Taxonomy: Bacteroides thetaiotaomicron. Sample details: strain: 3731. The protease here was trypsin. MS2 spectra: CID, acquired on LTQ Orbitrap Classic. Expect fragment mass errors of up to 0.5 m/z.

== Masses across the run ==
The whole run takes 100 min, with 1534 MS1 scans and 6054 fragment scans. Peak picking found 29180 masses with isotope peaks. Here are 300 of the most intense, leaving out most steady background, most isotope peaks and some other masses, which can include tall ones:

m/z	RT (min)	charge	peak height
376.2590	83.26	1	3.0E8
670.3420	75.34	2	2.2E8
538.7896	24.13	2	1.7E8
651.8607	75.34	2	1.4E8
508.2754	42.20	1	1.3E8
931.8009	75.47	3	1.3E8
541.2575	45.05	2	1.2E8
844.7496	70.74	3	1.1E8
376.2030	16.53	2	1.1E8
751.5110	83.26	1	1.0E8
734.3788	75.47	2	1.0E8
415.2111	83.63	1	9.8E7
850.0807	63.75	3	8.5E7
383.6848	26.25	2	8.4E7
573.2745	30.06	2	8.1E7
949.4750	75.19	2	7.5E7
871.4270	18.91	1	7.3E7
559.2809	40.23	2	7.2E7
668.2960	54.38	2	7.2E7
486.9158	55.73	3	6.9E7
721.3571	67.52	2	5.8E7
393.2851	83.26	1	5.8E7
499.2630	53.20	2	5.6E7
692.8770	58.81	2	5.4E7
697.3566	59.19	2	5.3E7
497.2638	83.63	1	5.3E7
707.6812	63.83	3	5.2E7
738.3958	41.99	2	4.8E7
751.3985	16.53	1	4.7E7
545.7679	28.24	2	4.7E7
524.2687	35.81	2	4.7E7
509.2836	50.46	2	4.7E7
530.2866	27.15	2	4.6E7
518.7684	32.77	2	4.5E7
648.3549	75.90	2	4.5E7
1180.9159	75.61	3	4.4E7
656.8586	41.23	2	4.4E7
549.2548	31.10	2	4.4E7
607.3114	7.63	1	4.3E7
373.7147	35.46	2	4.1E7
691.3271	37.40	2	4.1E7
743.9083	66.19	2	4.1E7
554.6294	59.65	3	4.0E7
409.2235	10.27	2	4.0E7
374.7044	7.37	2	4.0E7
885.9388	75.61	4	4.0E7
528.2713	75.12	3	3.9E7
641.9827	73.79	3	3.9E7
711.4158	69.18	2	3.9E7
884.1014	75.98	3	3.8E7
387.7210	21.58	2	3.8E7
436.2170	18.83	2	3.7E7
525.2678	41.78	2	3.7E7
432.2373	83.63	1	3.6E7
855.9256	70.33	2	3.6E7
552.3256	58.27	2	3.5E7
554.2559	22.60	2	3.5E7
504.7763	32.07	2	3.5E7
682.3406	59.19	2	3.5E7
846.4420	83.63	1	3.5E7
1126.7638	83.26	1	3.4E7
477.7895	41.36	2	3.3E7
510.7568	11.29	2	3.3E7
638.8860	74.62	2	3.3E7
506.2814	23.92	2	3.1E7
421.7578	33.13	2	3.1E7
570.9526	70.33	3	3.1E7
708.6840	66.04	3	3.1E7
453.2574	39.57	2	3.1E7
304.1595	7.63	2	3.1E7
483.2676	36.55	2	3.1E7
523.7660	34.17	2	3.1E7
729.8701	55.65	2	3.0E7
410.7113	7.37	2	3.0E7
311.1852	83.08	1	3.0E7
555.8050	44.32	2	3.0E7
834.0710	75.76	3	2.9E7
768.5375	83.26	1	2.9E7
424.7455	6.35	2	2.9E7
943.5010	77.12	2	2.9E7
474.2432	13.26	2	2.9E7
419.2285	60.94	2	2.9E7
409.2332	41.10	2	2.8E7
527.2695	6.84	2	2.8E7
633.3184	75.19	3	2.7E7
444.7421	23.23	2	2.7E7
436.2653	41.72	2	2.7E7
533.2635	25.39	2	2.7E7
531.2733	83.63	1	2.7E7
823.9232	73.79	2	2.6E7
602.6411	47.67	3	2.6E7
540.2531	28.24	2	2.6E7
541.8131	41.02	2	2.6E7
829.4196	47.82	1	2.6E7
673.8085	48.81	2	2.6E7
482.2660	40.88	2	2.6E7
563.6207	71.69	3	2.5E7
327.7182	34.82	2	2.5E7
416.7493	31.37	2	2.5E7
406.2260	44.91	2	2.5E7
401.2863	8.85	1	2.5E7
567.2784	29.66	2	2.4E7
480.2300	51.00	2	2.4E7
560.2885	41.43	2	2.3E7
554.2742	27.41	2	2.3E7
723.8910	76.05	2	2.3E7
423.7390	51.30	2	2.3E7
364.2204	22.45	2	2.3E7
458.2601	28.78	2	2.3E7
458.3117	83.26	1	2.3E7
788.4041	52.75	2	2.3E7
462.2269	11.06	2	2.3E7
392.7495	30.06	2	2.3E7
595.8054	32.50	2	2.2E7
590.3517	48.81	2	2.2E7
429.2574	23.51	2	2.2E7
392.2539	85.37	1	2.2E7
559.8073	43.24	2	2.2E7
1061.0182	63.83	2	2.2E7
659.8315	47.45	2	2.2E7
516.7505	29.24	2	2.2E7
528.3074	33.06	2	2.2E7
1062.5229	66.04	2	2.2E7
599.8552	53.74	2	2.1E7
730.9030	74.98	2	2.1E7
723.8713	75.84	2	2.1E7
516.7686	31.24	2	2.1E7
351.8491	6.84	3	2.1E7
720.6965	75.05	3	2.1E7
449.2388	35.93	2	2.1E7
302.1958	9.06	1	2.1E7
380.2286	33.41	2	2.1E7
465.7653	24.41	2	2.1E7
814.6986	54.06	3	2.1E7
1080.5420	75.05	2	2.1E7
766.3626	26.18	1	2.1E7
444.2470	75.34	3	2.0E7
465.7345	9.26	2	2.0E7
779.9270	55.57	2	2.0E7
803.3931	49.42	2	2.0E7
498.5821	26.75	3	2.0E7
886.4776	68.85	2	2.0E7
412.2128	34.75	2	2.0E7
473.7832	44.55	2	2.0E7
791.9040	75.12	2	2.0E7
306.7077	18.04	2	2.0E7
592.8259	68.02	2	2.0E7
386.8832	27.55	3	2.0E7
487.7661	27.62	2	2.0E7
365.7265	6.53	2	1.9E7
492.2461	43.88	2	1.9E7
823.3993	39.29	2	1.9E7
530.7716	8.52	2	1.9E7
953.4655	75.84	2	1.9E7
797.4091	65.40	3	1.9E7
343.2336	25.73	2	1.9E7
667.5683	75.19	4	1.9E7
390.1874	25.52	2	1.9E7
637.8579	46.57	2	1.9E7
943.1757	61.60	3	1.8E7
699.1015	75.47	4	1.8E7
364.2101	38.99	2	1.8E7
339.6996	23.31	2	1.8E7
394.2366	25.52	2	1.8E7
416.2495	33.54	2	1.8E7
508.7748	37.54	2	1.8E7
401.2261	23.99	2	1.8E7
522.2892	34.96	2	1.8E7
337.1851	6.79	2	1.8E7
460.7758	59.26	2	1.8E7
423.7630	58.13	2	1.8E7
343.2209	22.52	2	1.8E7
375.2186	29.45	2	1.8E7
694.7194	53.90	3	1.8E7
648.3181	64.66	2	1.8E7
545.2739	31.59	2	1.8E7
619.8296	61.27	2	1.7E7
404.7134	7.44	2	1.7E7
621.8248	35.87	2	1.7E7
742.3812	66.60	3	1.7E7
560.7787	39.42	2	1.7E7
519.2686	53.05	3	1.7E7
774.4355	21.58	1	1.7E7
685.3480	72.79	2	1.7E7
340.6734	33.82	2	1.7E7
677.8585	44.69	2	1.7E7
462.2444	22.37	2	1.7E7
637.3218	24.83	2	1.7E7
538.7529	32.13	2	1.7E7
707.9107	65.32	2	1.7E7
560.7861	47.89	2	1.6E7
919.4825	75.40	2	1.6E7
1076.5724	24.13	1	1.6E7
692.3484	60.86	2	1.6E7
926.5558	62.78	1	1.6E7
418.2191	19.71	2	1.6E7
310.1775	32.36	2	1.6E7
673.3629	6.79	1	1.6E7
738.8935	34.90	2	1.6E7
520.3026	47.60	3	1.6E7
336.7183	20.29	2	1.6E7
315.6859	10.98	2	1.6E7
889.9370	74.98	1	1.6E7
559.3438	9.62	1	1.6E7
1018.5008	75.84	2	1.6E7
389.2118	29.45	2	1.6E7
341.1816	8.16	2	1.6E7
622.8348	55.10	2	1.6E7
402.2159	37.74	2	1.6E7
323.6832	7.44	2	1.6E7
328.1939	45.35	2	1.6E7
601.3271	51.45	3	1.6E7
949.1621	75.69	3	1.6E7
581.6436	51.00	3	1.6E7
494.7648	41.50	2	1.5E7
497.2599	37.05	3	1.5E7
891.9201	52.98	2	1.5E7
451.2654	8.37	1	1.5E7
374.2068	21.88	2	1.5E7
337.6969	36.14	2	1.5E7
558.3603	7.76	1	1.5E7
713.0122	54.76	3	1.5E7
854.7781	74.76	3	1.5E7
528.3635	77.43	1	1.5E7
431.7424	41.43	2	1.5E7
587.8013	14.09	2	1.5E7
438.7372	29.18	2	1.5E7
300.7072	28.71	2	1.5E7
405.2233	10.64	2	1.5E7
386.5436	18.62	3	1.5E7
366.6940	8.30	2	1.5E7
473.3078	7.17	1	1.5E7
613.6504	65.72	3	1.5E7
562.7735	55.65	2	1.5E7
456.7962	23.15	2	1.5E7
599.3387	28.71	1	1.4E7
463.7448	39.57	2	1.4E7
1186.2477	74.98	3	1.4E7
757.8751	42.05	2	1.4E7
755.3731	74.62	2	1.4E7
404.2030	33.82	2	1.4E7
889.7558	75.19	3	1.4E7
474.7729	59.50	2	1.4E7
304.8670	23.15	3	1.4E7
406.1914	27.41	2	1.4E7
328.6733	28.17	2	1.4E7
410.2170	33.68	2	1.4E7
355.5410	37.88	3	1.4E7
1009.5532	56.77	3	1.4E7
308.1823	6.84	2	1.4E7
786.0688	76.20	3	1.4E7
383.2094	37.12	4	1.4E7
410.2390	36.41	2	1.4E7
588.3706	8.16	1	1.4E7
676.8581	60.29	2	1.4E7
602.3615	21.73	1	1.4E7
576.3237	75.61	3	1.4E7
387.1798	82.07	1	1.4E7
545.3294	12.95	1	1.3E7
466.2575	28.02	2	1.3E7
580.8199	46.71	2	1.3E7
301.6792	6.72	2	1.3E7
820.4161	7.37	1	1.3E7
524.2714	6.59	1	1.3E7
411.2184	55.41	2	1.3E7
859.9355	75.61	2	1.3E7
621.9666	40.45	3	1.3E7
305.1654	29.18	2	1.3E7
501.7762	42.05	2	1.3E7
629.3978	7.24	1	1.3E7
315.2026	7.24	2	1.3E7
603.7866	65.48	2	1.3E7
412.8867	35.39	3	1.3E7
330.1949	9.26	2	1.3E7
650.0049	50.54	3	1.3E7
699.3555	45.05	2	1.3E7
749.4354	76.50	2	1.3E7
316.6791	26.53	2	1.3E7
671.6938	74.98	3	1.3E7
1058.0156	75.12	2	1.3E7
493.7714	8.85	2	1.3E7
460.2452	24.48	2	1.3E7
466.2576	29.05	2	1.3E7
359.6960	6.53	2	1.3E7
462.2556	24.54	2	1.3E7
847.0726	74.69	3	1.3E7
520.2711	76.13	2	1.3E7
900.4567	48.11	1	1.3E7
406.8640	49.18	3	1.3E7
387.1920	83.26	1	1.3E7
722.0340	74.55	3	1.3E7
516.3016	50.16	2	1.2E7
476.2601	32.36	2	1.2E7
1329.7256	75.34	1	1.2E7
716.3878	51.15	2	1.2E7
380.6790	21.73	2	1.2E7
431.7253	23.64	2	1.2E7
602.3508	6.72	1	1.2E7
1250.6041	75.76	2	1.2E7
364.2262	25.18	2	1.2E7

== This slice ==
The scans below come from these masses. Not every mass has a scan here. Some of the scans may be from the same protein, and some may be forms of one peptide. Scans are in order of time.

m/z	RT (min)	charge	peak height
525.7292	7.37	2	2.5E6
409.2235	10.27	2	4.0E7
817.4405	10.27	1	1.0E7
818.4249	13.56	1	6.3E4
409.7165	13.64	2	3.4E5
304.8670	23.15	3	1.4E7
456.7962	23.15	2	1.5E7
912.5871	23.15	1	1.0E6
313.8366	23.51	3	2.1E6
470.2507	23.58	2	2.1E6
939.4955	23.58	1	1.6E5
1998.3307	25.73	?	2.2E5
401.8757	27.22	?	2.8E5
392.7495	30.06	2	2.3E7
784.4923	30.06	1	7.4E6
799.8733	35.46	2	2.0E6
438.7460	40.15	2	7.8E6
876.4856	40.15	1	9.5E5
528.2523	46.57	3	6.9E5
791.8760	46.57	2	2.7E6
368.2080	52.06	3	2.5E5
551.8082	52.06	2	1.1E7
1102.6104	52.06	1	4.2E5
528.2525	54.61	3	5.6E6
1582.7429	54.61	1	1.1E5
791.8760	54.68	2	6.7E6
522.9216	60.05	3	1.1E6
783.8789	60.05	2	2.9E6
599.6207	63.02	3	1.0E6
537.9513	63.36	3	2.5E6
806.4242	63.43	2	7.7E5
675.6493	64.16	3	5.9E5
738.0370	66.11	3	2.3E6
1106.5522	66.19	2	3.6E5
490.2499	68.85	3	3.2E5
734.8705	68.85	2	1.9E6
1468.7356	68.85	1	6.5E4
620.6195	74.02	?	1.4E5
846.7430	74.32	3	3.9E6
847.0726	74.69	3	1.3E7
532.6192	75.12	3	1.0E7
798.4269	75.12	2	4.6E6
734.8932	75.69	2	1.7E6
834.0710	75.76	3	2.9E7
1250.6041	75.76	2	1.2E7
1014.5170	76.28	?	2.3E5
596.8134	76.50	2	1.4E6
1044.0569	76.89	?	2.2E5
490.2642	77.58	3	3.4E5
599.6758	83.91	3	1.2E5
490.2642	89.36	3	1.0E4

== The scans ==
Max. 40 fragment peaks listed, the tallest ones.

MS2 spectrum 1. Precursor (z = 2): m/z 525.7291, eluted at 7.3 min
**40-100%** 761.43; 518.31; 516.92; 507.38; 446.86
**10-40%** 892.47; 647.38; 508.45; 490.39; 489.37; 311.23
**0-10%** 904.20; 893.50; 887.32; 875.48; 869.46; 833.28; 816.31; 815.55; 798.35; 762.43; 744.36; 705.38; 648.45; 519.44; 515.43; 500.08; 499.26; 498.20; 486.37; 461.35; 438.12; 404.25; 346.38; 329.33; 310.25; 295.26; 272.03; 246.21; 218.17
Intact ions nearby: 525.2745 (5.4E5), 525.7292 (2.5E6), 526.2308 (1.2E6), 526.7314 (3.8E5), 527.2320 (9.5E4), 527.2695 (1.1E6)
Top candidate: ASMNEGDQAK - 0.99
Annotated peaks: 516.92 is precursor-H2O²⁺, 446.86 is y8²⁺, 518.31 is y5, 761.43 is y7, 647.38 is y6, 892.47 is y8, 490.39 is y9²⁺, 887.32 is b9-NH3, 346.38 is y3, 461.35 is y4, 218.17 is y2, 762.43 is y7+i, 404.25 is b4, 705.38 is b7, 519.44 is y5+i, 816.31 is b8-NH3, 833.28 is b8, 648.45 is y6+i, 893.50 is y8+i, 329.33 is y3-NH3, 744.36 is y7-NH3, 875.48 is y8-NH3

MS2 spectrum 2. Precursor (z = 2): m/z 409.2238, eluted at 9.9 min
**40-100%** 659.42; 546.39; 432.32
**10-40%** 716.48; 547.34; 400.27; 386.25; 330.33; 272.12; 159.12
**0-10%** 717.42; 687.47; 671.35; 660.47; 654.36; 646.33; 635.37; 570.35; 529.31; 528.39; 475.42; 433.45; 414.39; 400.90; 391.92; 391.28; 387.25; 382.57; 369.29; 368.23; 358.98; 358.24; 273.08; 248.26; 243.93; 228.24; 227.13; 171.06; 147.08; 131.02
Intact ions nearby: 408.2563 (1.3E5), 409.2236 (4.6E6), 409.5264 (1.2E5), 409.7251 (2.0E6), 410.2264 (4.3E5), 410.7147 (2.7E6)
Top candidate: TGINPSTK - 0.99
Annotated peaks: 546.39 is y5, 659.42 is y6, 432.32 is y4, 400.27 is precursor-H2O²⁺, 386.25 is b4, 330.33 is y6²⁺, 272.12 is b3, 547.34 is y5+i, 716.48 is y7, 159.12 is b2, 660.47 is y6+i, 433.45 is y4+i, 671.35 is b7, 248.26 is y2, 528.39 is y5-H2O, 368.23 is b4-H2O, 131.02 is a2, 147.08 is y1, 387.25 is b4+i, 717.42 is y7+i, 570.35 is b6

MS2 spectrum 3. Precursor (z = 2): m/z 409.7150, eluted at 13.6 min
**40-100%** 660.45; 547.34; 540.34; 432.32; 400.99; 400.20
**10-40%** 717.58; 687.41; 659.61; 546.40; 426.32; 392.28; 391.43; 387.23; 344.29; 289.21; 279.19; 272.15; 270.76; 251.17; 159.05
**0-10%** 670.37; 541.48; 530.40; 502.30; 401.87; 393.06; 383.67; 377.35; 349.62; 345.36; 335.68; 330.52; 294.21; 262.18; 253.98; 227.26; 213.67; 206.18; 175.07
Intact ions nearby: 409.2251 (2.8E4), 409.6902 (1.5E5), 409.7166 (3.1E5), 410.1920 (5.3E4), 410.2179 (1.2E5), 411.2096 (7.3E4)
Relative to scan 2, the neutral mass is about 0.98 Da heavier. Shared peaks include that scan's b2, b3 and y4.
Top candidate: TGIN[+0.9840]PSTK - 0.99
Annotated peaks: 400.99 is precursor-H2O²⁺, 432.32 is y4, 547.34 is y5, 660.45 is y6, 387.23 is b4, 717.58 is y7, 159.05 is b2, 272.15 is b3, 530.40 is y5-NH3

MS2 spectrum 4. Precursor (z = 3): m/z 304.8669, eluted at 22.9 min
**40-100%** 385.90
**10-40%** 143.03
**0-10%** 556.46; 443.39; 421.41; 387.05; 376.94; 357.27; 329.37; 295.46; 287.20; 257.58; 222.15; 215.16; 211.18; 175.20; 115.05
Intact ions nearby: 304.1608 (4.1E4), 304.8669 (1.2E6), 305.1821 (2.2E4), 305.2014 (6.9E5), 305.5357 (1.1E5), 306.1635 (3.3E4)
Top candidate: AAITIPAKK - 0.99
Annotated peaks: 385.90 is y7²⁺, 143.03 is b2, 329.37 is y6²⁺ or y3-NH3, 421.41 is y8²⁺, 222.15 is y4²⁺, 443.39 is y4, 115.05 is a2, 376.94 is y7-H2O²⁺, 257.58 is y7³⁺, 556.46 is y5, 357.27 is b4

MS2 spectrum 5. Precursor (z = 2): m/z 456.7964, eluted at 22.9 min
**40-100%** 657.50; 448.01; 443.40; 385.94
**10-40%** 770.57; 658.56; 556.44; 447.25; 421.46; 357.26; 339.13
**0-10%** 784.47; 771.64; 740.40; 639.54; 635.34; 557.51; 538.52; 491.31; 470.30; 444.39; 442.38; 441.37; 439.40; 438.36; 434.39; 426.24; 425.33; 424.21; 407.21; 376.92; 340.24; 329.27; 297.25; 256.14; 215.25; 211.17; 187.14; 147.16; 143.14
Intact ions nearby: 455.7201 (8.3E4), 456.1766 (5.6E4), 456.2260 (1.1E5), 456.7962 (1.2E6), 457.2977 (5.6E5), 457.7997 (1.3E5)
Same neutral mass as scan 4, in a different charge state and at about the same time. Recurring here: that scan's b2, b4, y4, y5, y7²⁺ and y8²⁺.
Top candidate: AAITIPAKK - 0.99
Annotated peaks: 385.94 is y7²⁺, 657.50 is y6, 443.40 is y4, 448.01 is precursor-H2O²⁺, 556.44 is y5, 339.13 is b4-H2O, 770.57 is y7, 658.56 is y6+i, 421.46 is y8²⁺, 357.26 is b4, 444.39 is y4+i, 425.33 is y4-H2O, 256.14 is b3, 557.51 is y5+i, 771.64 is y7+i, 470.30 is b5, 143.14 is b2, 442.38 is a5, 147.16 is y1, 639.54 is y6-H2O

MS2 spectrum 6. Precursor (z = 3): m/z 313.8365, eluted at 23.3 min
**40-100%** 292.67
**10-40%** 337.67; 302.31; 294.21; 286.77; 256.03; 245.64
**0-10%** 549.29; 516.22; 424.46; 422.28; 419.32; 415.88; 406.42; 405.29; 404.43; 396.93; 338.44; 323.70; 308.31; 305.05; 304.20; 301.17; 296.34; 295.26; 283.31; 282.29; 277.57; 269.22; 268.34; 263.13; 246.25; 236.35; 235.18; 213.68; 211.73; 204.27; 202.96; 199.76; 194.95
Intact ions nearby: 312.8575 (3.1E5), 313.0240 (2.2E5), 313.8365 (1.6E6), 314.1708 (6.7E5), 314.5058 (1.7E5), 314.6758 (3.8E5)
Top candidate: M[+15.9949]KEIQFK - 0.90
Annotated peaks: 294.21 is y2, 422.28 is y3, 396.93 is y6²⁺, 268.34 is y4²⁺

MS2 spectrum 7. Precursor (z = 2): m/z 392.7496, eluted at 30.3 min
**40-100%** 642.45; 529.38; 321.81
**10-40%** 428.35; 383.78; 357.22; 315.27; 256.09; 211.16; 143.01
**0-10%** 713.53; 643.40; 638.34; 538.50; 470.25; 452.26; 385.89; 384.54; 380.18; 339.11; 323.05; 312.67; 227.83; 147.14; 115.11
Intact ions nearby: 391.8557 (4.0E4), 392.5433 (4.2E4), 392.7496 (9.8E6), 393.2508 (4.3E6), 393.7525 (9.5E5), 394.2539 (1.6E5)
Compared with scan 5, this peptide measures about 128.09 Da lighter. The peaks in common include scan 5's b2, b3, b4, b5 and y1. Moved by the same mass, divided by the ion's charge: that scan's y4 to 315.27 (y3 here), y5 to 428.35 (y4 here), y6 to 529.38 (y5 here), y7 to 642.45 (y6 here), y7²⁺ to 321.81 (y6²⁺ here).
Top candidate: AAITIPAK - 0.99
Annotated peaks: 642.45 is y6, 529.38 is y5, 321.81 is y6²⁺, 383.78 is precursor-H2O²⁺, 143.01 is b2, 428.35 is y4, 315.27 is y3, 256.09 is b3, 357.22 is b4, 470.25 is b5, 452.26 is b5-H2O, 115.11 is a2, 147.14 is y1, 643.40 is y6+i

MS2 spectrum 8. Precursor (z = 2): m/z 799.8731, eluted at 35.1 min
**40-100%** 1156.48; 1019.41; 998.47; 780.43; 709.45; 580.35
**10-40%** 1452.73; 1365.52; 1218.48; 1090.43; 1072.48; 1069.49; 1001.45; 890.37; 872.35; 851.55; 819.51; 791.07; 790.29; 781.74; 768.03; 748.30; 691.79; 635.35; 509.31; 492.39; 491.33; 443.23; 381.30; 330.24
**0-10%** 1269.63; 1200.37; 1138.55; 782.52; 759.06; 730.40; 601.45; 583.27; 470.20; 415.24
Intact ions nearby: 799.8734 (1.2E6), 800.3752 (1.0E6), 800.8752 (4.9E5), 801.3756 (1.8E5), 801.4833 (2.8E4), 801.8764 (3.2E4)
Top candidate: SELISAM[+15.9949]AAEAQM[+15.9949]SK - 0.99
Annotated peaks: 1156.48 is y11, 580.35 is y5, 709.45 is y6, 1019.41 is b10, 998.47 is y9, 780.43 is y7, 1218.48 is b12, 1090.43 is b11, 851.55 is y8, 509.31 is y4, 890.37 is b9, 1069.49 is y10, 381.30 is y3, 691.79 is y13²⁺, 1365.52 is b13, 1001.45 is b10-H2O, 872.35 is b9-H2O, 635.35 is y12²⁺, 748.30 is b7, 1072.48 is b11-H2O, 330.24 is b3, 443.23 is b4, 791.07 is precursor-H2O²⁺, 819.51 is b8, 1452.73 is b14, 1138.55 is y11-H2O, 730.40 is b7-H2O, 1269.63 is y12, 601.45 is b6, 583.27 is b6-H2O, 415.24 is a4, 1200.37 is b12-H2O

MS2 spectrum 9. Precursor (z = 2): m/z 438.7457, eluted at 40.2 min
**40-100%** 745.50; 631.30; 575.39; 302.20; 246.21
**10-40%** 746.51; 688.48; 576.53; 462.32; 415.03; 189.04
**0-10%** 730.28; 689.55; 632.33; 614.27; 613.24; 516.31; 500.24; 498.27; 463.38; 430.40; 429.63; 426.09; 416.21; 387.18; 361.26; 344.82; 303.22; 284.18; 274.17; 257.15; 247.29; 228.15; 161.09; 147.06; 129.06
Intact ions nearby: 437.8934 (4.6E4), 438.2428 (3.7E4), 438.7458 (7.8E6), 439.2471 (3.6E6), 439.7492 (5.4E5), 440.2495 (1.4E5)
Top candidate: MGIITDVK - 0.99
Annotated peaks: 575.39 is y5, 745.50 is y7, 631.30 is b6, 246.21 is y2, 302.20 is b3, 462.32 is y4, 688.48 is y6, 189.04 is b2, 746.51 is y7+i, 576.53 is y5+i, 387.18 is a4, 344.82 is y6²⁺, 613.24 is b6-H2O, 632.33 is b6+i, 361.26 is y3, 274.17 is a3, 689.55 is y6+i, 730.28 is b7, 228.15 is y2-H2O, 129.06 is y1-H2O, 147.06 is y1, 463.38 is y4+i, 516.31 is b5, 498.27 is b5-H2O, 161.09 is a2, 284.18 is b3-H2O

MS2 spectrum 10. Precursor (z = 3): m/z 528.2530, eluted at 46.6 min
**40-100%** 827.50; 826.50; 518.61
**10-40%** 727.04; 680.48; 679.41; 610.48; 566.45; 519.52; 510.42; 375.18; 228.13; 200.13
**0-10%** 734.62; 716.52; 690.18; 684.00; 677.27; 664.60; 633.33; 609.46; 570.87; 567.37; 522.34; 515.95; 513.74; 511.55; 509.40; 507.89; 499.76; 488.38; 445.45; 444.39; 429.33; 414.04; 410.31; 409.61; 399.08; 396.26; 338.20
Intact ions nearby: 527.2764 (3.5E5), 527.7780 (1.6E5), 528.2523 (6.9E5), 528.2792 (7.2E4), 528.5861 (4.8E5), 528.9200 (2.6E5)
Top candidate: SELISAM[+15.9949]AAEAQMSK - 0.55; else SELISAMAAEAQM[+15.9949]SK - 0.05
The site of the modification is ambiguous.
Annotated peaks under the best match: 518.61 is y10-H2O²⁺ or y10-NH3²⁺, 510.42 is b10²⁺, 684.00 is y13²⁺, 570.87 is y11²⁺

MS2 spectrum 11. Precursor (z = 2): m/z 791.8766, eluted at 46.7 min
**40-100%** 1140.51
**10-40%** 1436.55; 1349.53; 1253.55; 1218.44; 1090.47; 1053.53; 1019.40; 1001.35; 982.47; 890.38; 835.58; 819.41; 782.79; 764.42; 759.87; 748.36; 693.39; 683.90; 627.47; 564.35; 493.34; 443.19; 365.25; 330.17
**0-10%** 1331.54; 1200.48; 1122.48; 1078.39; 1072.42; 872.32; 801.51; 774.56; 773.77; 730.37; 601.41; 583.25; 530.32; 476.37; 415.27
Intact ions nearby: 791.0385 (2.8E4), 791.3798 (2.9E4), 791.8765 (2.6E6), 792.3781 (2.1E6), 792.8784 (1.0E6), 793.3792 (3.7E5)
Against scan 8, this peptide measures about 15.99 Da lighter. The peaks in common include scan 8's b4, b6, b7, b8, b9, b10, b11 and b12. Moved by the same mass: that scan's b13 to 1349.53, b14 to 1436.55, y3 to 365.25, y4 to 493.34, y5 to 564.35.
Top candidate: SELISAM[+15.9949]AAEAQMSK - 0.99
Annotated peaks: 1140.51 is y11, 564.35 is y5, 1218.44 is b12, 693.39 is y6, 982.47 is y9, 1019.40 is b10, 1053.53 is y10, 764.42 is y7, 1090.47 is b11, 1349.53 is b13, 493.34 is y4, 683.90 is y13²⁺, 835.58 is y8, 890.38 is b9, 365.25 is y3, 1436.55 is b14, 1253.55 is y12, 443.19 is b4, 782.79 is precursor-H2O²⁺, 330.17 is b3, 627.47 is y12²⁺, 1001.35 is b10-H2O, 819.41 is b8, 748.36 is b7, 872.32 is b9-H2O, 1072.42 is b11-H2O, 1122.48 is y11-H2O, 415.27 is a4, 601.41 is b6, 476.37 is y4-NH3, 730.37 is b7-H2O, 801.51 is b8-H2O, 1331.54 is b13-H2O, 583.25 is b6-H2O, 1200.48 is b12-H2O, 530.32 is b5

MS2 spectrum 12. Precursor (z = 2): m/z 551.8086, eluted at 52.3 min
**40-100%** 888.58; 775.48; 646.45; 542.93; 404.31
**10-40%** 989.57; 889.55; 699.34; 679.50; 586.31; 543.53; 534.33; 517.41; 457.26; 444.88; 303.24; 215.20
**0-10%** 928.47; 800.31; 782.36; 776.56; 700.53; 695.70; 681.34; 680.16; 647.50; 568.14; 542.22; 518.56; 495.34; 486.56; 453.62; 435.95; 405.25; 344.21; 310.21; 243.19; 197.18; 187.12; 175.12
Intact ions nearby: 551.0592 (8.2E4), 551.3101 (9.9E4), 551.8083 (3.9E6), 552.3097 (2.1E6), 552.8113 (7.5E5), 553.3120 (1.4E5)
Top candidate: ITLEEITQR - 0.99
Annotated peaks: 888.58 is y7, 775.48 is y6, 404.31 is y3, 646.45 is y5, 542.93 is precursor-H2O²⁺, 444.88 is y7²⁺, 517.41 is y4, 699.34 is b6, 889.55 is y7+i, 303.24 is y2, 215.20 is b2, 457.26 is b4, 989.57 is y8, 586.31 is b5, 928.47 is b8, 681.34 is b6-H2O, 782.36 is b7-H2O, 776.56 is y6+i, 310.21 is b3-H2O, 647.50 is y5+i, 495.34 is y8²⁺, 187.12 is a2, 175.12 is y1, 518.56 is y4+i, 405.25 is y3+i, 197.18 is b2-H2O, 700.53 is b6+i

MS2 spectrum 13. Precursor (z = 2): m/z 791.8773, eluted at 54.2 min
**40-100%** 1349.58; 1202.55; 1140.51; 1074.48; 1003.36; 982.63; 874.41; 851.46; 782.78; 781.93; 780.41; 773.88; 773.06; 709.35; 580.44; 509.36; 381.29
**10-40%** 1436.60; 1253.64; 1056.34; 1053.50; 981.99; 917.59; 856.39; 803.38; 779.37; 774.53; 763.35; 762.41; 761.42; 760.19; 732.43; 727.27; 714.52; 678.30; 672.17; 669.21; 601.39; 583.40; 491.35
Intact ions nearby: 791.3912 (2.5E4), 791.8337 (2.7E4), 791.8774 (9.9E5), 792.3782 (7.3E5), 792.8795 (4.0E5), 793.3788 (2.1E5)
Same precursor as scan 11, but 8 min later. A modification may sit on another residue here, which would move the fragments between the two sites. Recurring here: that scan's b6, b13, b14, y9, y10, y11 and y12.
Top candidate: SELISAMAAEAQM[+15.9949]SK - 0.99
Annotated peaks: 709.35 is y6, 580.44 is y5, 780.41 is y7, 782.78 is precursor-H2O²⁺, 1003.36 is b10, 851.46 is y8, 1074.48 is b11, 1140.51 is y11, 1202.55 is b12, 509.36 is y4, 874.41 is b9, 982.63 is y9, 1349.58 is b13, 381.29 is y3, 1436.60 is b14, 803.38 is b8, 1053.50 is y10, 856.39 is b9-H2O, 1253.64 is y12, 601.39 is b6, 732.43 is b7, 583.40 is b6-H2O

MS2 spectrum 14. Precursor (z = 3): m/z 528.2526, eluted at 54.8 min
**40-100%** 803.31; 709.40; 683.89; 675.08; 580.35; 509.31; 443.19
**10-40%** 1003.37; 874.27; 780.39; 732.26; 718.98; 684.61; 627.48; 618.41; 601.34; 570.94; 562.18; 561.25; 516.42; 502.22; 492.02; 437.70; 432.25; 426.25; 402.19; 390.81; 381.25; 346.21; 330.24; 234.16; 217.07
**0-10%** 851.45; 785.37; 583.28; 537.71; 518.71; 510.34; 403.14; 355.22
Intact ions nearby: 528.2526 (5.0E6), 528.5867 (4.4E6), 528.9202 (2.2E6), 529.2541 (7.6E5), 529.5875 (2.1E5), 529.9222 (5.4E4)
The same neutral mass as scan 11, in a different charge state, but 8 min later. A modification may sit on another residue here, which would move the fragments between the two sites. Recurring here: that scan's b3, b4, b6, y12²⁺ and y13²⁺.
Top candidate: SELISAMAAEAQM[+15.9949]SK - 0.99
Annotated peaks: 580.35 is y5, 709.40 is y6, 509.31 is y4, 683.89 is y13²⁺, 675.08 is b13²⁺ or y13-H2O²⁺, 803.31 is b8, 443.19 is b4, 437.70 is b9²⁺, 732.26 is b7, 381.25 is y3, 780.39 is y7, 390.81 is y7²⁺, 601.34 is b6, 217.07 is b2, 627.48 is y12²⁺, 402.19 is b8²⁺, 502.22 is b10²⁺ or a5, 570.94 is y11²⁺, 874.27 is b9, 426.25 is y8²⁺, 492.02 is y9²⁺, 1003.37 is b10, 718.98 is b14²⁺, 234.16 is y2, 330.24 is b3, 618.41 is y12-H2O²⁺, 355.22 is y6²⁺, 510.34 is y4+i, 537.71 is b11²⁺, 785.37 is b8-H2O, 851.45 is y8, 583.28 is b6-H2O

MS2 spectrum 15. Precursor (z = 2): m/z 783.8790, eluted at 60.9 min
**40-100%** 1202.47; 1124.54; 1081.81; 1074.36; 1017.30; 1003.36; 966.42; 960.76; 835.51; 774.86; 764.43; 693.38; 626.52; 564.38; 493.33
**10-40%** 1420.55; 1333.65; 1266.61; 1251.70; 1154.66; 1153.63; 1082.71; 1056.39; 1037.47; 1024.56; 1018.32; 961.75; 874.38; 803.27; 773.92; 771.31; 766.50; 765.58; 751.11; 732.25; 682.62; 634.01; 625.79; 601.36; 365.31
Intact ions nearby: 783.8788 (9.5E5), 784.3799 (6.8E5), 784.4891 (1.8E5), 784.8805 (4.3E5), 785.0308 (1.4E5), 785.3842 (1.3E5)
Compared with scan 14, the neutral mass is about 15.99 Da lighter. Recurring here: scan 14's b6, b7, b8, b9 and b10. Shifted by that mass: scan 14's y3 to 365.31, y4 to 493.33, y5 to 564.38, y6 to 693.38, y7 to 764.43.
Top candidate: SELISAMAAEAQMSK - 0.99
Annotated peaks: 1074.36 is b11, 764.43 is y7, 693.38 is y6, 1202.47 is b12, 835.51 is y8, 564.38 is y5, 1124.54 is y11, 493.33 is y4, 966.42 is y9, 774.86 is precursor-H2O²⁺, 1003.36 is b10, 874.38 is b9, 1420.55 is b14, 1333.65 is b13, 365.31 is y3, 765.58 is y7+i, 732.25 is b7, 803.27 is b8, 601.36 is b6, 1056.39 is b11-H2O, 1037.47 is y10

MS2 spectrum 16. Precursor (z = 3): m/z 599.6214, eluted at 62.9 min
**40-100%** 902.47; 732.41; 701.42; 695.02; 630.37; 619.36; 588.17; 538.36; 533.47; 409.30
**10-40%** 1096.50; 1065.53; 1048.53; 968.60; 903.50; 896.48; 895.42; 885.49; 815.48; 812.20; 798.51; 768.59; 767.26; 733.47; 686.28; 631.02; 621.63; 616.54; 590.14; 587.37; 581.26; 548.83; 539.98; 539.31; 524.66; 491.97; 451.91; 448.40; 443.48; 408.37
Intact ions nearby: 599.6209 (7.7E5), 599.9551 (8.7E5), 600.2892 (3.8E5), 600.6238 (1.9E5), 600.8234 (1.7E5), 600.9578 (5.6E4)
Top candidate: KEFDVLYSNYEFSR - 0.99
Annotated peaks: 538.36 is y4, 732.41 is b6, 630.37 is b10²⁺, 533.47 is y8²⁺, 409.30 is y3, 701.42 is y5, 695.02 is b11²⁺, 619.36 is b5, 902.47 is y7, 448.40 is b7²⁺, 590.14 is y9²⁺, 451.91 is y7²⁺, 895.42 is b7, 491.97 is b8²⁺, 539.98 is b9-H2O²⁺, 815.48 is y6, 885.49 is y7-NH3, 768.59 is b12²⁺, 733.47 is b6+i, 1048.53 is y8-NH3, 548.83 is b9²⁺, 896.48 is b7+i, 903.50 is y7+i, 1096.50 is b9, 812.20 is b13²⁺, 539.31 is y4+i, 798.51 is y6-NH3, 1065.53 is y8, 408.37 is y6²⁺

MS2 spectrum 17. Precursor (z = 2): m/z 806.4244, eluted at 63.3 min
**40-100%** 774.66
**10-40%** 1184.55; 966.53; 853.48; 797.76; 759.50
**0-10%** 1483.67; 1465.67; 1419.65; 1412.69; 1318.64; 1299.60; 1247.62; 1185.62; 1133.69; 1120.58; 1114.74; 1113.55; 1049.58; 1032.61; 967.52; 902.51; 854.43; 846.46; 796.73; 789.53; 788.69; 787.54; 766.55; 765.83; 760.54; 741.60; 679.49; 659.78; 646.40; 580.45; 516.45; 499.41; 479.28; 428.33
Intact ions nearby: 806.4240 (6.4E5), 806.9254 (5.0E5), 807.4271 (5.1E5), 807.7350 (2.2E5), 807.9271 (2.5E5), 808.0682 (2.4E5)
Top candidate: KALDAFISSVTNAM[+15.9949]K - 0.99
Annotated peaks: 853.48 is y8, 1184.55 is y11, 759.50 is b7, 797.76 is precursor-H2O²⁺, 966.53 is y9, 1113.55 is y10, 428.33 is b4, 646.40 is b6, 580.45 is y5, 766.55 is y7, 1032.61 is b10, 1185.62 is y11+i, 1483.67 is y14, 846.46 is b8, 854.43 is y8+i, 1299.60 is y12, 1133.69 is b11, 499.41 is b5, 1114.74 is y10+i, 679.49 is y6, 479.28 is y4, 1247.62 is b12, 760.54 is b7+i, 1318.64 is b13, 967.52 is y9+i

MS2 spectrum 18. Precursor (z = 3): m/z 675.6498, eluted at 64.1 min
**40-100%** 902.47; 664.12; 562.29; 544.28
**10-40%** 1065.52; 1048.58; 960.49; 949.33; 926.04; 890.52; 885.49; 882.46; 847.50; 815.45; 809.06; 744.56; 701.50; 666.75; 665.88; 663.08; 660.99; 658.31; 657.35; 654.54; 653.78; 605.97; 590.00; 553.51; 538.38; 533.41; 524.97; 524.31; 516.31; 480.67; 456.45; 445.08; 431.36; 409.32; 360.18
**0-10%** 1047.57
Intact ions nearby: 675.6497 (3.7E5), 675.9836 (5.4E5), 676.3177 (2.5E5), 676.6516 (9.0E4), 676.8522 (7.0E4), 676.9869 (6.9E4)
Compared with scan 16, the neutral mass is about 228.09 Da heavier. The peaks in common include scan 16's y3, y4, y5, y6, y7, y8, y8²⁺ and y9²⁺. Moved by the same mass, divided by the ion's charge: scan 16's b5 to 847.50 (b7 here), b6 to 960.49 (b8 here), b7²⁺ to 562.29 (b9²⁺ here), b8²⁺ to 605.97 (b10²⁺ here), b9²⁺ to 663.08 (b11²⁺ here).
Top candidate: NNKEFDVLYSNYEFSR - 0.99
Annotated peaks: 902.47 is y7, 562.29 is b9²⁺, 809.06 is b13²⁺, 960.49 is b8, 1065.52 is y8, 744.56 is b12²⁺, 480.67 is b8²⁺, 533.41 is y8²⁺, 538.38 is y4, 409.32 is y3, 847.50 is b7, 605.97 is b10²⁺, 663.08 is b11²⁺, 701.50 is y5, 815.45 is y6, 926.04 is b15²⁺, 885.49 is y7-NH3, 882.46 is b14²⁺, 590.00 is y9²⁺, 553.51 is b9-H2O²⁺, 524.31 is y8-H2O²⁺, 1047.57 is y8-H2O

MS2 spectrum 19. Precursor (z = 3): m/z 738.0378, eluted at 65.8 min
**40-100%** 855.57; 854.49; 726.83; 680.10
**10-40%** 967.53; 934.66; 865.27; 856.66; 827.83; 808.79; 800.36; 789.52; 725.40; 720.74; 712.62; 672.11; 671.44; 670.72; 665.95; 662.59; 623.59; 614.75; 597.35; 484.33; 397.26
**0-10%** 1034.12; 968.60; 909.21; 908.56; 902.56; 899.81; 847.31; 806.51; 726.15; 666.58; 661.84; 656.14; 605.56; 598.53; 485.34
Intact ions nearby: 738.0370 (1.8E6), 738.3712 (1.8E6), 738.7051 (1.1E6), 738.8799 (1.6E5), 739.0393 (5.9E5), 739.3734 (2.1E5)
Top candidate: SKELTTEIDNNIEQISSYK - 0.99
Annotated peaks: 854.49 is y7, 855.57 is y7+i, 680.10 is b12²⁺, 484.33 is y4, 725.40 is y6, 865.27 is b15²⁺, 623.59 is b11²⁺, 597.35 is y5, 397.26 is y3, 967.53 is y8, 712.62 is y12²⁺, 934.66 is y16²⁺, 789.52 is b7, 485.34 is y4+i, 968.60 is y8+i, 656.14 is y11²⁺, 908.56 is b16²⁺, 902.56 is b8

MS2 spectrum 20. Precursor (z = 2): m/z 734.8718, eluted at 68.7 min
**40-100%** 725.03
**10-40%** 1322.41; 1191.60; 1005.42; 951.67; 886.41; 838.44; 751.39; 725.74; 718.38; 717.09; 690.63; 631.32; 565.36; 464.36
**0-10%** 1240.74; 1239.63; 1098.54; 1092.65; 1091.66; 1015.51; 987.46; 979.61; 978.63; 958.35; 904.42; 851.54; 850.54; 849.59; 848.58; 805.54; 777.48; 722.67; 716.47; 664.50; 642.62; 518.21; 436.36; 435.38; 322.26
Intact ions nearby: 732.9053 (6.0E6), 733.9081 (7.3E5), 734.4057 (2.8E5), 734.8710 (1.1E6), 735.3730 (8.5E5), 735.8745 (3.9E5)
Top candidate: ALDAFISSVTN[+0.9840]AMK - 0.90
Annotated peaks: 838.44 is y8, 725.74 is precursor-H2O²⁺, 565.36 is y5, 631.32 is b6, 751.39 is y7, 951.67 is y9, 464.36 is y4, 886.41 is b9-H2O, 1191.60 is b12, 1005.42 is b10, 718.38 is b7, 1322.41 is b13, 904.42 is b9, 518.21 is b5, 664.50 is y6, 1092.65 is a11, 1098.54 is y10, 987.46 is b10-H2O, 777.48 is a8, 805.54 is b8

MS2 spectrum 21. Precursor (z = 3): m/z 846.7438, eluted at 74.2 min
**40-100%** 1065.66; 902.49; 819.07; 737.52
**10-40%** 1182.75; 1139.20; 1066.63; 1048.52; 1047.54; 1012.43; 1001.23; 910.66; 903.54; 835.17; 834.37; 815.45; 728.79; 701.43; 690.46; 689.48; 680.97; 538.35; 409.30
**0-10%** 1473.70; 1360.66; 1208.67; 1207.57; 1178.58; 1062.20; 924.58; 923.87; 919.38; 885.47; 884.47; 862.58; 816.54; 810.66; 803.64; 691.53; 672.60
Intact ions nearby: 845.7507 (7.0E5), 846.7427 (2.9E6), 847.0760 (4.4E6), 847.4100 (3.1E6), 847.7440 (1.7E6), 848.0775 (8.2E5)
Compared with scan 18, the neutral mass is about 513.28 Da heavier. The peaks in common include scan 18's y3, y4, y5, y6 and y7. Moved by the same mass, divided by the ion's charge: scan 18's b7 to 1360.66 (b12 here), b8 to 1473.70 (b13 here), b8²⁺ to 737.52 (b13²⁺ here), b9²⁺ to 819.07 (b14²⁺ here), b10²⁺ to 862.58 (b15²⁺ here).
Top candidate: ASLELNNKEFDVLYSNYEFSR - 0.99
Annotated peaks: 1065.66 is b18²⁺ or y8, 737.52 is b13²⁺, 819.07 is b14²⁺, 902.49 is y7, 1139.20 is b19²⁺, 1001.23 is b17²⁺, 680.97 is b12²⁺, 1182.75 is b20²⁺, 815.45 is y6, 835.17 is y13²⁺, 409.30 is y3, 538.35 is y4, 1048.52 is y8-NH3, 701.43 is y5, 910.66 is b16-H2O²⁺, 1047.54 is y8-H2O, 903.54 is y7+i, 862.58 is b15²⁺, 1178.58 is y9, 885.47 is y7-NH3, 1360.66 is b12, 816.54 is y6+i, 1473.70 is b13, 919.38 is b16²⁺, 884.47 is y7-H2O

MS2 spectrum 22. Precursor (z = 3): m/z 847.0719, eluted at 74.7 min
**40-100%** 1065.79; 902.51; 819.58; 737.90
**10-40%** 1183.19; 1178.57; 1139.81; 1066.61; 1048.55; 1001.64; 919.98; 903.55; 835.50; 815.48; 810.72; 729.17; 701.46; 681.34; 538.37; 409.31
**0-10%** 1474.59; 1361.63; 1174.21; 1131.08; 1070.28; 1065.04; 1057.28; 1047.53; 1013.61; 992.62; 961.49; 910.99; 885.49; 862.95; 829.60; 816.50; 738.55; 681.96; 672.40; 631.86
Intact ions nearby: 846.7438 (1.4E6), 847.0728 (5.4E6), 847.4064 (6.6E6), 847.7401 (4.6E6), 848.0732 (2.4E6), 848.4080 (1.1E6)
Top candidate: ASLELN[+0.9840]NKEFDVLYSNYEFSR - 0.50; else ASLELNN[+0.9840]KEFDVLYSNYEFSR - 0.45
The site of the modification is ambiguous.
Annotated peaks under the best match: 1065.79 is b18²⁺ or y8, 819.58 is b14²⁺, 902.51 is y7, 737.90 is b13²⁺, 1139.81 is b19²⁺, 1001.64 is b17²⁺, 681.34 is b12²⁺, 815.48 is y6, 1183.19 is b20²⁺, 409.31 is y3, 538.37 is y4, 701.46 is y5, 729.17 is b13-H2O²⁺, 810.72 is b14-H2O²⁺, 1048.55 is y8-NH3, 1178.57 is y9, 919.98 is b16²⁺, 903.55 is y7+i, 672.40 is b12-H2O²⁺, 1361.63 is b12, 1047.53 is y8-H2O, 862.95 is b15²⁺, 910.99 is b16-H2O²⁺, 885.49 is y7-NH3, 1013.61 is y16²⁺, 1057.28 is b18-H2O²⁺, 1070.28 is y17²⁺, 816.50 is y6+i, 1174.21 is b20-H2O²⁺, 992.62 is b17-H2O²⁺, 631.86 is b11²⁺

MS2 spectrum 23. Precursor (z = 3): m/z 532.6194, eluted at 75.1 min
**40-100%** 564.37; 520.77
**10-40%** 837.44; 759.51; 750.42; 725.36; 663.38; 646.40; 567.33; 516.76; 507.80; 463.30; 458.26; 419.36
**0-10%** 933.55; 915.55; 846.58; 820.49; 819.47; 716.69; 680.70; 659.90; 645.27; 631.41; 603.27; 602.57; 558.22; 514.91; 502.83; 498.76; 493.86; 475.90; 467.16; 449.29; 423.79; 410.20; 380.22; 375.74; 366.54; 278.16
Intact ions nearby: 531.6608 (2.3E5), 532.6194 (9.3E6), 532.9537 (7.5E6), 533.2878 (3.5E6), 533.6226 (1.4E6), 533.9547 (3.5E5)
Against scan 17, the neutral mass is about 16.00 Da lighter. The peaks in common include that scan's b6, b7 and b8. Moved by the same mass: that scan's y4 to 463.30, y5 to 564.37, y6 to 663.38, y7 to 750.42, y8 to 837.44.
Top candidate: KALDAFISSVTNAMK - 0.99
Annotated peaks: 564.37 is y5, 507.80 is b10-H2O²⁺, 725.36 is b14²⁺ or y14-H2O²⁺, 516.76 is b10²⁺, 646.40 is b6, 663.38 is y6, 759.51 is b7, 837.44 is y8, 419.36 is y8²⁺, 458.26 is b9-H2O²⁺, 567.33 is b11²⁺, 750.42 is y7, 463.30 is y4, 423.79 is b8²⁺, 659.90 is b13²⁺, 380.22 is b7²⁺, 819.47 is y8-H2O, 278.16 is y2, 846.58 is b8, 475.90 is y9²⁺, 375.74 is y7²⁺, 933.55 is b9, 915.55 is b9-H2O

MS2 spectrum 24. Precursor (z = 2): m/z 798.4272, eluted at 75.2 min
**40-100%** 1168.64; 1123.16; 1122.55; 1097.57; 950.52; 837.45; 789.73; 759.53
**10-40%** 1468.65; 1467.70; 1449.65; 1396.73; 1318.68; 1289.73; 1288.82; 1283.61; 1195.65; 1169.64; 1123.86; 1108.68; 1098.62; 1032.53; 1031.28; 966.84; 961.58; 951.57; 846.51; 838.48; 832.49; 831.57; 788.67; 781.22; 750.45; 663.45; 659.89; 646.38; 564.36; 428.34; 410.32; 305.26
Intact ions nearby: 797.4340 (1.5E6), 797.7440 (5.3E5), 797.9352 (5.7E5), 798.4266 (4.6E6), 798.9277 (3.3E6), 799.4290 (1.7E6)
Same neutral mass as scan 23, at another charge and at about the same time. The peaks in common include that scan's b6, b7, b8, b13²⁺, y5, y6, y7 and y8.
Top candidate: KALDAFISSVTNAMK - 0.99
Annotated peaks: 837.45 is y8, 1168.64 is y11, 950.52 is y9, 1097.57 is y10, 789.73 is precursor-H2O²⁺, 759.53 is b7, 428.34 is b4, 750.45 is y7, 646.38 is b6, 1467.70 is y14, 1283.61 is y12, 1169.64 is y11+i, 1396.73 is y13, 659.89 is b13²⁺, 846.51 is b8, 1098.62 is y10+i, 838.48 is y8+i, 564.36 is y5, 410.32 is b4-H2O or y8-H2O²⁺, 1468.65 is y14+i, 951.57 is y9+i, 1318.68 is b13, 1032.53 is b10, 663.45 is y6

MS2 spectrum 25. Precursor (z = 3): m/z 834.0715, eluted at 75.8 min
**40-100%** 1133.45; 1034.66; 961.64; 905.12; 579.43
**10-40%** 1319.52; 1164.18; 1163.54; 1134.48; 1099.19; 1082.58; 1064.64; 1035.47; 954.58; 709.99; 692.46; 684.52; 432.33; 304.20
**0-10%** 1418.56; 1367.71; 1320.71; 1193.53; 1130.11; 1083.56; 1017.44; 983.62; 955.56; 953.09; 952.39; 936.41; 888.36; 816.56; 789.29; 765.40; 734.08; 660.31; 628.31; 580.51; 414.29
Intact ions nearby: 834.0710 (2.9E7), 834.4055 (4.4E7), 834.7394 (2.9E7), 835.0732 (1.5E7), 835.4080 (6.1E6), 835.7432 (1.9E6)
Top candidate: IQLNDSYAEVGEVQDFIFQER - 0.99
Annotated peaks: 961.64 is b17²⁺, 579.43 is y4, 1034.66 is b9, 905.12 is b16²⁺, 1133.45 is b10, 1163.54 is b20²⁺ or y9-H2O, 432.33 is y3, 1035.47 is b9+i, 1082.58 is y8, 954.58 is y7, 709.99 is b13²⁺, 1099.19 is b19²⁺, 692.46 is y5, 1319.52 is b12, 684.52 is y11²⁺, 304.20 is y2, 1064.64 is y8-H2O or y18-H2O²⁺, 1134.48 is b10+i, 734.08 is y12²⁺, 580.51 is y4+i, 1017.44 is b9-NH3, 1418.56 is b13, 816.56 is b7-H2O, 1130.11 is y19²⁺, 414.29 is y3-H2O, 888.36 is b8-NH3, 1083.56 is y8+i, 660.31 is b12²⁺, 952.39 is b17-H2O²⁺, 955.56 is y7+i, 1367.71 is y11, 936.41 is y7-H2O, 1320.71 is b12+i

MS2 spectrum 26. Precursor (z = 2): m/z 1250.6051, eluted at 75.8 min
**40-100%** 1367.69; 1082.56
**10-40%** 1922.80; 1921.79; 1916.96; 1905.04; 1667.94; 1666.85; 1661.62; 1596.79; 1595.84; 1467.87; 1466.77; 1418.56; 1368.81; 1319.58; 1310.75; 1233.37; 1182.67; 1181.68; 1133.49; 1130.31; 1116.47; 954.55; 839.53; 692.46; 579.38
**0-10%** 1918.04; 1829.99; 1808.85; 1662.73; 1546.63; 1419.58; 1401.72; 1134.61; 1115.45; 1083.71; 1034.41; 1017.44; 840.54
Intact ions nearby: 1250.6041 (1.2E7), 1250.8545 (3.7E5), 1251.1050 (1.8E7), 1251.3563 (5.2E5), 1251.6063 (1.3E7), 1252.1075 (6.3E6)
Same neutral mass as scan 25, at another charge and at about the same time. Shared peaks include that scan's b10, b12, y4, y5, y7, y8, y11 and y19²⁺.
Top candidate: IQLNDSYAEVGEVQDFIFQER - 0.99
Annotated peaks: 1367.69 is y11, 1082.56 is y8, 1368.81 is y11+i, 1466.77 is y12, 1181.68 is y9, 579.38 is y4, 1133.49 is b10, 1595.84 is y13, 1666.85 is y14, 954.55 is y7, 839.53 is y6, 692.46 is y5, 1130.31 is y19²⁺, 1467.87 is y12+i, 1667.94 is y14+i, 1310.75 is y10, 1916.96 is y16, 1596.79 is y13+i, 1905.04 is b17-NH3, 1182.67 is y9+i, 1319.58 is b12, 1083.71 is y8+i, 1808.85 is b16, 1918.04 is y16+i, 1546.63 is b14, 1017.44 is b9-NH3, 1034.41 is b9, 1829.99 is y15, 1134.61 is b10+i, 1401.72 is b13-NH3, 840.54 is y6+i

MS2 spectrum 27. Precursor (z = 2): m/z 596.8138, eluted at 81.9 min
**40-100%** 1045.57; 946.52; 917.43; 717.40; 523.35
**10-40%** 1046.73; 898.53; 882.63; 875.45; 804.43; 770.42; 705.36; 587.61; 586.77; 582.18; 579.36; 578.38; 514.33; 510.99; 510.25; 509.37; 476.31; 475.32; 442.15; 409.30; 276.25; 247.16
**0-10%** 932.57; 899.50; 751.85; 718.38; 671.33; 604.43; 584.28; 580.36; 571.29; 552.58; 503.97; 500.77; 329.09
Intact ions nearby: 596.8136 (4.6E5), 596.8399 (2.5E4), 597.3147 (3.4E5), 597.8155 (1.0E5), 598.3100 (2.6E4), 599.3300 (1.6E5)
Top candidate: FKAGAELSAAVE - 0.99
Annotated peaks: 1045.57 is y11, 946.52 is b10, 917.43 is y10, 523.35 is y11²⁺ or b11²⁺, 717.40 is b7, 875.45 is b9, 514.33 is y11-H2O²⁺ or b11-H2O²⁺, 247.16 is y2, 475.32 is b5, 276.25 is b2, 1046.73 is y11+i, 804.43 is b8, 604.43 is b6, 571.29 is y6-H2O

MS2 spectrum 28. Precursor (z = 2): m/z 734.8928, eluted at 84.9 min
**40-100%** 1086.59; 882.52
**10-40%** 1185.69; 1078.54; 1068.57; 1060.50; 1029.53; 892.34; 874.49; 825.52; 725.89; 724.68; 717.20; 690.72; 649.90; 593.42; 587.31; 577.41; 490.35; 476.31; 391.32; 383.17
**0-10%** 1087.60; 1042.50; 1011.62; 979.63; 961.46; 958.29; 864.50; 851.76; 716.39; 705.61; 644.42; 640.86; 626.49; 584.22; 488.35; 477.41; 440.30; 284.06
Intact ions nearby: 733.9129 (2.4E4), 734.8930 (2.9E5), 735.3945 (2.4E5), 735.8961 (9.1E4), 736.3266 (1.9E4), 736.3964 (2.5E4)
Top candidate: VALVGFGTFSVSER - 0.99
Annotated peaks: 1086.59 is y10, 882.52 is y8, 725.89 is precursor-H2O²⁺, 724.68 is y6, 1029.53 is y9, 391.32 is y3, 577.41 is y5, 587.31 is b6, 649.90 is y12²⁺, 825.52 is y7, 593.42 is y11²⁺, 1068.57 is y10-H2O, 490.35 is y4, 1078.54 is b11, 1185.69 is y11, 383.17 is b4, 874.49 is b9-H2O, 961.46 is b10-H2O, 1087.60 is y10+i, 979.63 is b10, 864.50 is y8-H2O, 644.42 is b7, 626.49 is b7-H2O, 440.30 is b5, 1011.62 is y9-H2O

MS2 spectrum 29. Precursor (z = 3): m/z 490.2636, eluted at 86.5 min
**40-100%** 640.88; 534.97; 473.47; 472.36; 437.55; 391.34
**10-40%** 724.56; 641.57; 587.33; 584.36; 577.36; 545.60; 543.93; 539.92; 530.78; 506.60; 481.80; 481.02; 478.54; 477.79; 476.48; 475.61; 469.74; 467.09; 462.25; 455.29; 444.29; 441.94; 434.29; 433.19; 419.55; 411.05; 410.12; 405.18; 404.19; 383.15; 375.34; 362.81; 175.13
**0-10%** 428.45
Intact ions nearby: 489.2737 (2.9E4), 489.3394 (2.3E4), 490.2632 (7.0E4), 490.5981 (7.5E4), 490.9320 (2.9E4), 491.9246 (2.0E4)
The same neutral mass as scan 28, in a different charge state, but 2 min later. Shared peaks include that scan's b4, b6, y3, y5 and y6.
Top candidate: VALVGFGTFSVSER - 0.90
Annotated peaks: 391.34 is y3, 441.94 is y8²⁺, 383.15 is b4, 577.36 is y5, 539.92 is b11²⁺, 587.33 is b6, 543.93 is y10²⁺, 362.81 is y6²⁺, 175.13 is y1, 724.56 is y6

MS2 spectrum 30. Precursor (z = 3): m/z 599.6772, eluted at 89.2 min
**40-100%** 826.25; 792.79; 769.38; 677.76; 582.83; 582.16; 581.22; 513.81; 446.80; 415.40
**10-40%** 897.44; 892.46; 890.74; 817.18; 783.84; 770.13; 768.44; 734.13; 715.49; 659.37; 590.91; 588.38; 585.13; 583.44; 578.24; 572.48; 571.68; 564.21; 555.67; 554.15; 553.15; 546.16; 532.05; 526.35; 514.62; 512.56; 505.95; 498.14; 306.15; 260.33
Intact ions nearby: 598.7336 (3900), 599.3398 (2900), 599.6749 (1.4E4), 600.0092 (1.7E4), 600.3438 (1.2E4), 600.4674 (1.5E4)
Top candidate: NVQALEIELQSQLALK - 0.90
Annotated peaks: 826.25 is b15²⁺, 769.38 is b14²⁺, 792.79 is y14²⁺, 677.76 is b12²⁺, 897.44 is b8, 571.68 is y10²⁺, 260.33 is y2, 505.95 is b9²⁺, 817.18 is b15-H2O²⁺, 734.13 is b13²⁺, 659.37 is y6, 768.44 is b7, 526.35 is b5

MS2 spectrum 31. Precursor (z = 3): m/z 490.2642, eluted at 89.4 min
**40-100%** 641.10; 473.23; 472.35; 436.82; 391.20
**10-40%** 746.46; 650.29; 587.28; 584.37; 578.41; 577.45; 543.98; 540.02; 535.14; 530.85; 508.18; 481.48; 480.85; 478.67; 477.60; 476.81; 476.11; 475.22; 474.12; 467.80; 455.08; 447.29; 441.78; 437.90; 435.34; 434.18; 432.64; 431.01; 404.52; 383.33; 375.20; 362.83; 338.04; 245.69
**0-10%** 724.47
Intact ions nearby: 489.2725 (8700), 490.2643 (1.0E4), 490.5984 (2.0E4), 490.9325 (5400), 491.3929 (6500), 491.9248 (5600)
Same neutral mass as scan 28, in a different charge state, but 4 min later. Shared peaks include that scan's b4, b6, y3, y5 and y6.
Top candidate: VALVGFGTFSVSER - 0.99
Annotated peaks: 391.20 is y3, 530.85 is b11-H2O²⁺, 577.45 is y5, 587.28 is b6, 481.48 is b10-H2O²⁺, 540.02 is b11²⁺, 441.78 is y8²⁺, 543.98 is y10²⁺, 383.33 is b4, 578.41 is y5+i, 245.69 is y4²⁺, 362.83 is y6²⁺, 724.47 is y6

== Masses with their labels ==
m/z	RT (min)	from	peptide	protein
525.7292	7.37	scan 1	ASMNEGDQAK	Biopolymer transport protein (A0A0P0FK63)
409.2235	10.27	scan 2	TGINPSTK	hupB
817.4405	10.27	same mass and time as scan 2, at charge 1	TGINPSTK	hupB
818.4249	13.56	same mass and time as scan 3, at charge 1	TGIN[+0.9840]PSTK	hupB
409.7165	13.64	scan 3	TGIN[+0.9840]PSTK	hupB
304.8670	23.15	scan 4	AAITIPAKK	hupB
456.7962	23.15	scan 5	AAITIPAKK	hupB
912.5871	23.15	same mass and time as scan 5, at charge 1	AAITIPAKK	hupB
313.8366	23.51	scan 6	M[+15.9949]KEIQFK	Type VI secretion system needle protein Hcp (A0A6I0N8T8)
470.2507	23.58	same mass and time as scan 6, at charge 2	M[+15.9949]KEIQFK	Type VI secretion system needle protein Hcp (A0A6I0N8T8)
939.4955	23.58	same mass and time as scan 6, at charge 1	M[+15.9949]KEIQFK	Type VI secretion system needle protein Hcp (A0A6I0N8T8)
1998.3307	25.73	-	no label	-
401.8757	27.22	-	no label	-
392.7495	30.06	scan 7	AAITIPAK	hupB
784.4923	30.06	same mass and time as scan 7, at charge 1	AAITIPAK	hupB
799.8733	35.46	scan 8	SELISAM[+15.9949]AAEAQM[+15.9949]SK	hupB
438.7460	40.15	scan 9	MGIITDVK	Biopolymer transport protein (A0A0P0FK63)
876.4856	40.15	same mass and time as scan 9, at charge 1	MGIITDVK	Biopolymer transport protein (A0A0P0FK63)
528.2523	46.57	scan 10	SELISAM[+15.9949]AAEAQMSK (uncertain)	hupB, if the peptide is right
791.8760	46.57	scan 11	SELISAM[+15.9949]AAEAQMSK	hupB
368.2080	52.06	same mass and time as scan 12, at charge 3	ITLEEITQR	Uncharacterized protein (A0A174QN85)
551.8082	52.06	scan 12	ITLEEITQR	Uncharacterized protein (A0A174QN85)
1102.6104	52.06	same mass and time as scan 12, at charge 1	ITLEEITQR	Uncharacterized protein (A0A174QN85)
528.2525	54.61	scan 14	SELISAMAAEAQM[+15.9949]SK	hupB
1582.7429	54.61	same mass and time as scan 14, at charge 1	SELISAMAAEAQM[+15.9949]SK	hupB
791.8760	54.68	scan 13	SELISAMAAEAQM[+15.9949]SK	hupB
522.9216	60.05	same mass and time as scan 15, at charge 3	SELISAMAAEAQMSK	hupB
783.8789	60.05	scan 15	SELISAMAAEAQMSK	hupB
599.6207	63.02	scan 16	KEFDVLYSNYEFSR	Type VI secretion system needle protein Hcp (A0A6I0N8T8)
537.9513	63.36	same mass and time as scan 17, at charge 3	KALDAFISSVTNAM[+15.9949]K	hupB
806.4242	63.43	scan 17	KALDAFISSVTNAM[+15.9949]K	hupB
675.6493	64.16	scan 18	NNKEFDVLYSNYEFSR	Type VI secretion system needle protein Hcp (A0A6I0N8T8)
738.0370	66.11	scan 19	SKELTTEIDNNIEQISSYK	KRT10 of Homo sapiens (or a close relative), a contaminant
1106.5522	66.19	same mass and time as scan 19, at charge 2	SKELTTEIDNNIEQISSYK	KRT10 of Homo sapiens (or a close relative), a contaminant
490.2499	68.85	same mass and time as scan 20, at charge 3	ALDAFISSVTN[+0.9840]AMK	hupB
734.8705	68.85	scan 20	ALDAFISSVTN[+0.9840]AMK	hupB
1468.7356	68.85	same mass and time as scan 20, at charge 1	ALDAFISSVTN[+0.9840]AMK	hupB
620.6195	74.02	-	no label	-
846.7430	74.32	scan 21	ASLELNNKEFDVLYSNYEFSR	Type VI secretion system needle protein Hcp (A0A6I0N8T8)
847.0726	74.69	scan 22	ASLELN[+0.9840]NKEFDVLYSNYEFSR (site uncertain)	Type VI secretion system needle protein Hcp (A0A6I0N8T8)
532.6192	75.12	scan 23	KALDAFISSVTNAMK	hupB
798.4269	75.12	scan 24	KALDAFISSVTNAMK	hupB
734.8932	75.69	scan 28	VALVGFGTFSVSER	hupB
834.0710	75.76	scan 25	IQLNDSYAEVGEVQDFIFQER	Biopolymer transport protein (A0A0P0FK63)
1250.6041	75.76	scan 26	IQLNDSYAEVGEVQDFIFQER	Biopolymer transport protein (A0A0P0FK63)
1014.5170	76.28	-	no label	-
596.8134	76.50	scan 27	FKAGAELSAAVE	hupB
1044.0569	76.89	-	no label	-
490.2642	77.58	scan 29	VALVGFGTFSVSER	hupB
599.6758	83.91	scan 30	NVQALEIELQSQLALK	KRT10 of Homo sapiens (or a close relative), a contaminant
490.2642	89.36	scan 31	VALVGFGTFSVSER	hupB

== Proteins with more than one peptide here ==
- Scans 1, 9, 25 and 26: 3 peptides of Biopolymer transport protein (BatF92_33540, A0A0P0FK63). These scans cover residues 85-115 and 128-135 of its 156 residues.
- Scans 2, 3, 4, 5, 7, 8, 11, 13, 14, 15, 17, 20, 23, 24, 27, 28, 29 and 31: 8 peptides of DNA-binding protein HU-beta (hupB, A0A0P0EZV0). These scans cover residues 4-18, 23-37, 42-55, 59-75 and 79-90 of its 90 residues. Scan 10 may belong here too.
- Scans 6, 16, 18, 21 and 22: 4 peptides of Type VI secretion system needle protein Hcp (GAO51_12115, A0A6I0N8T8). These scans cover residues 5-25 and 81-87 of its 131 residues.
- Scans 19 and 30: 2 peptides of Keratin, type I cytoskeletal 10 (KRT10, P13645, Homo sapiens), a common contaminant. These scans cover residues 344-362 and 371-386 of its 584 residues.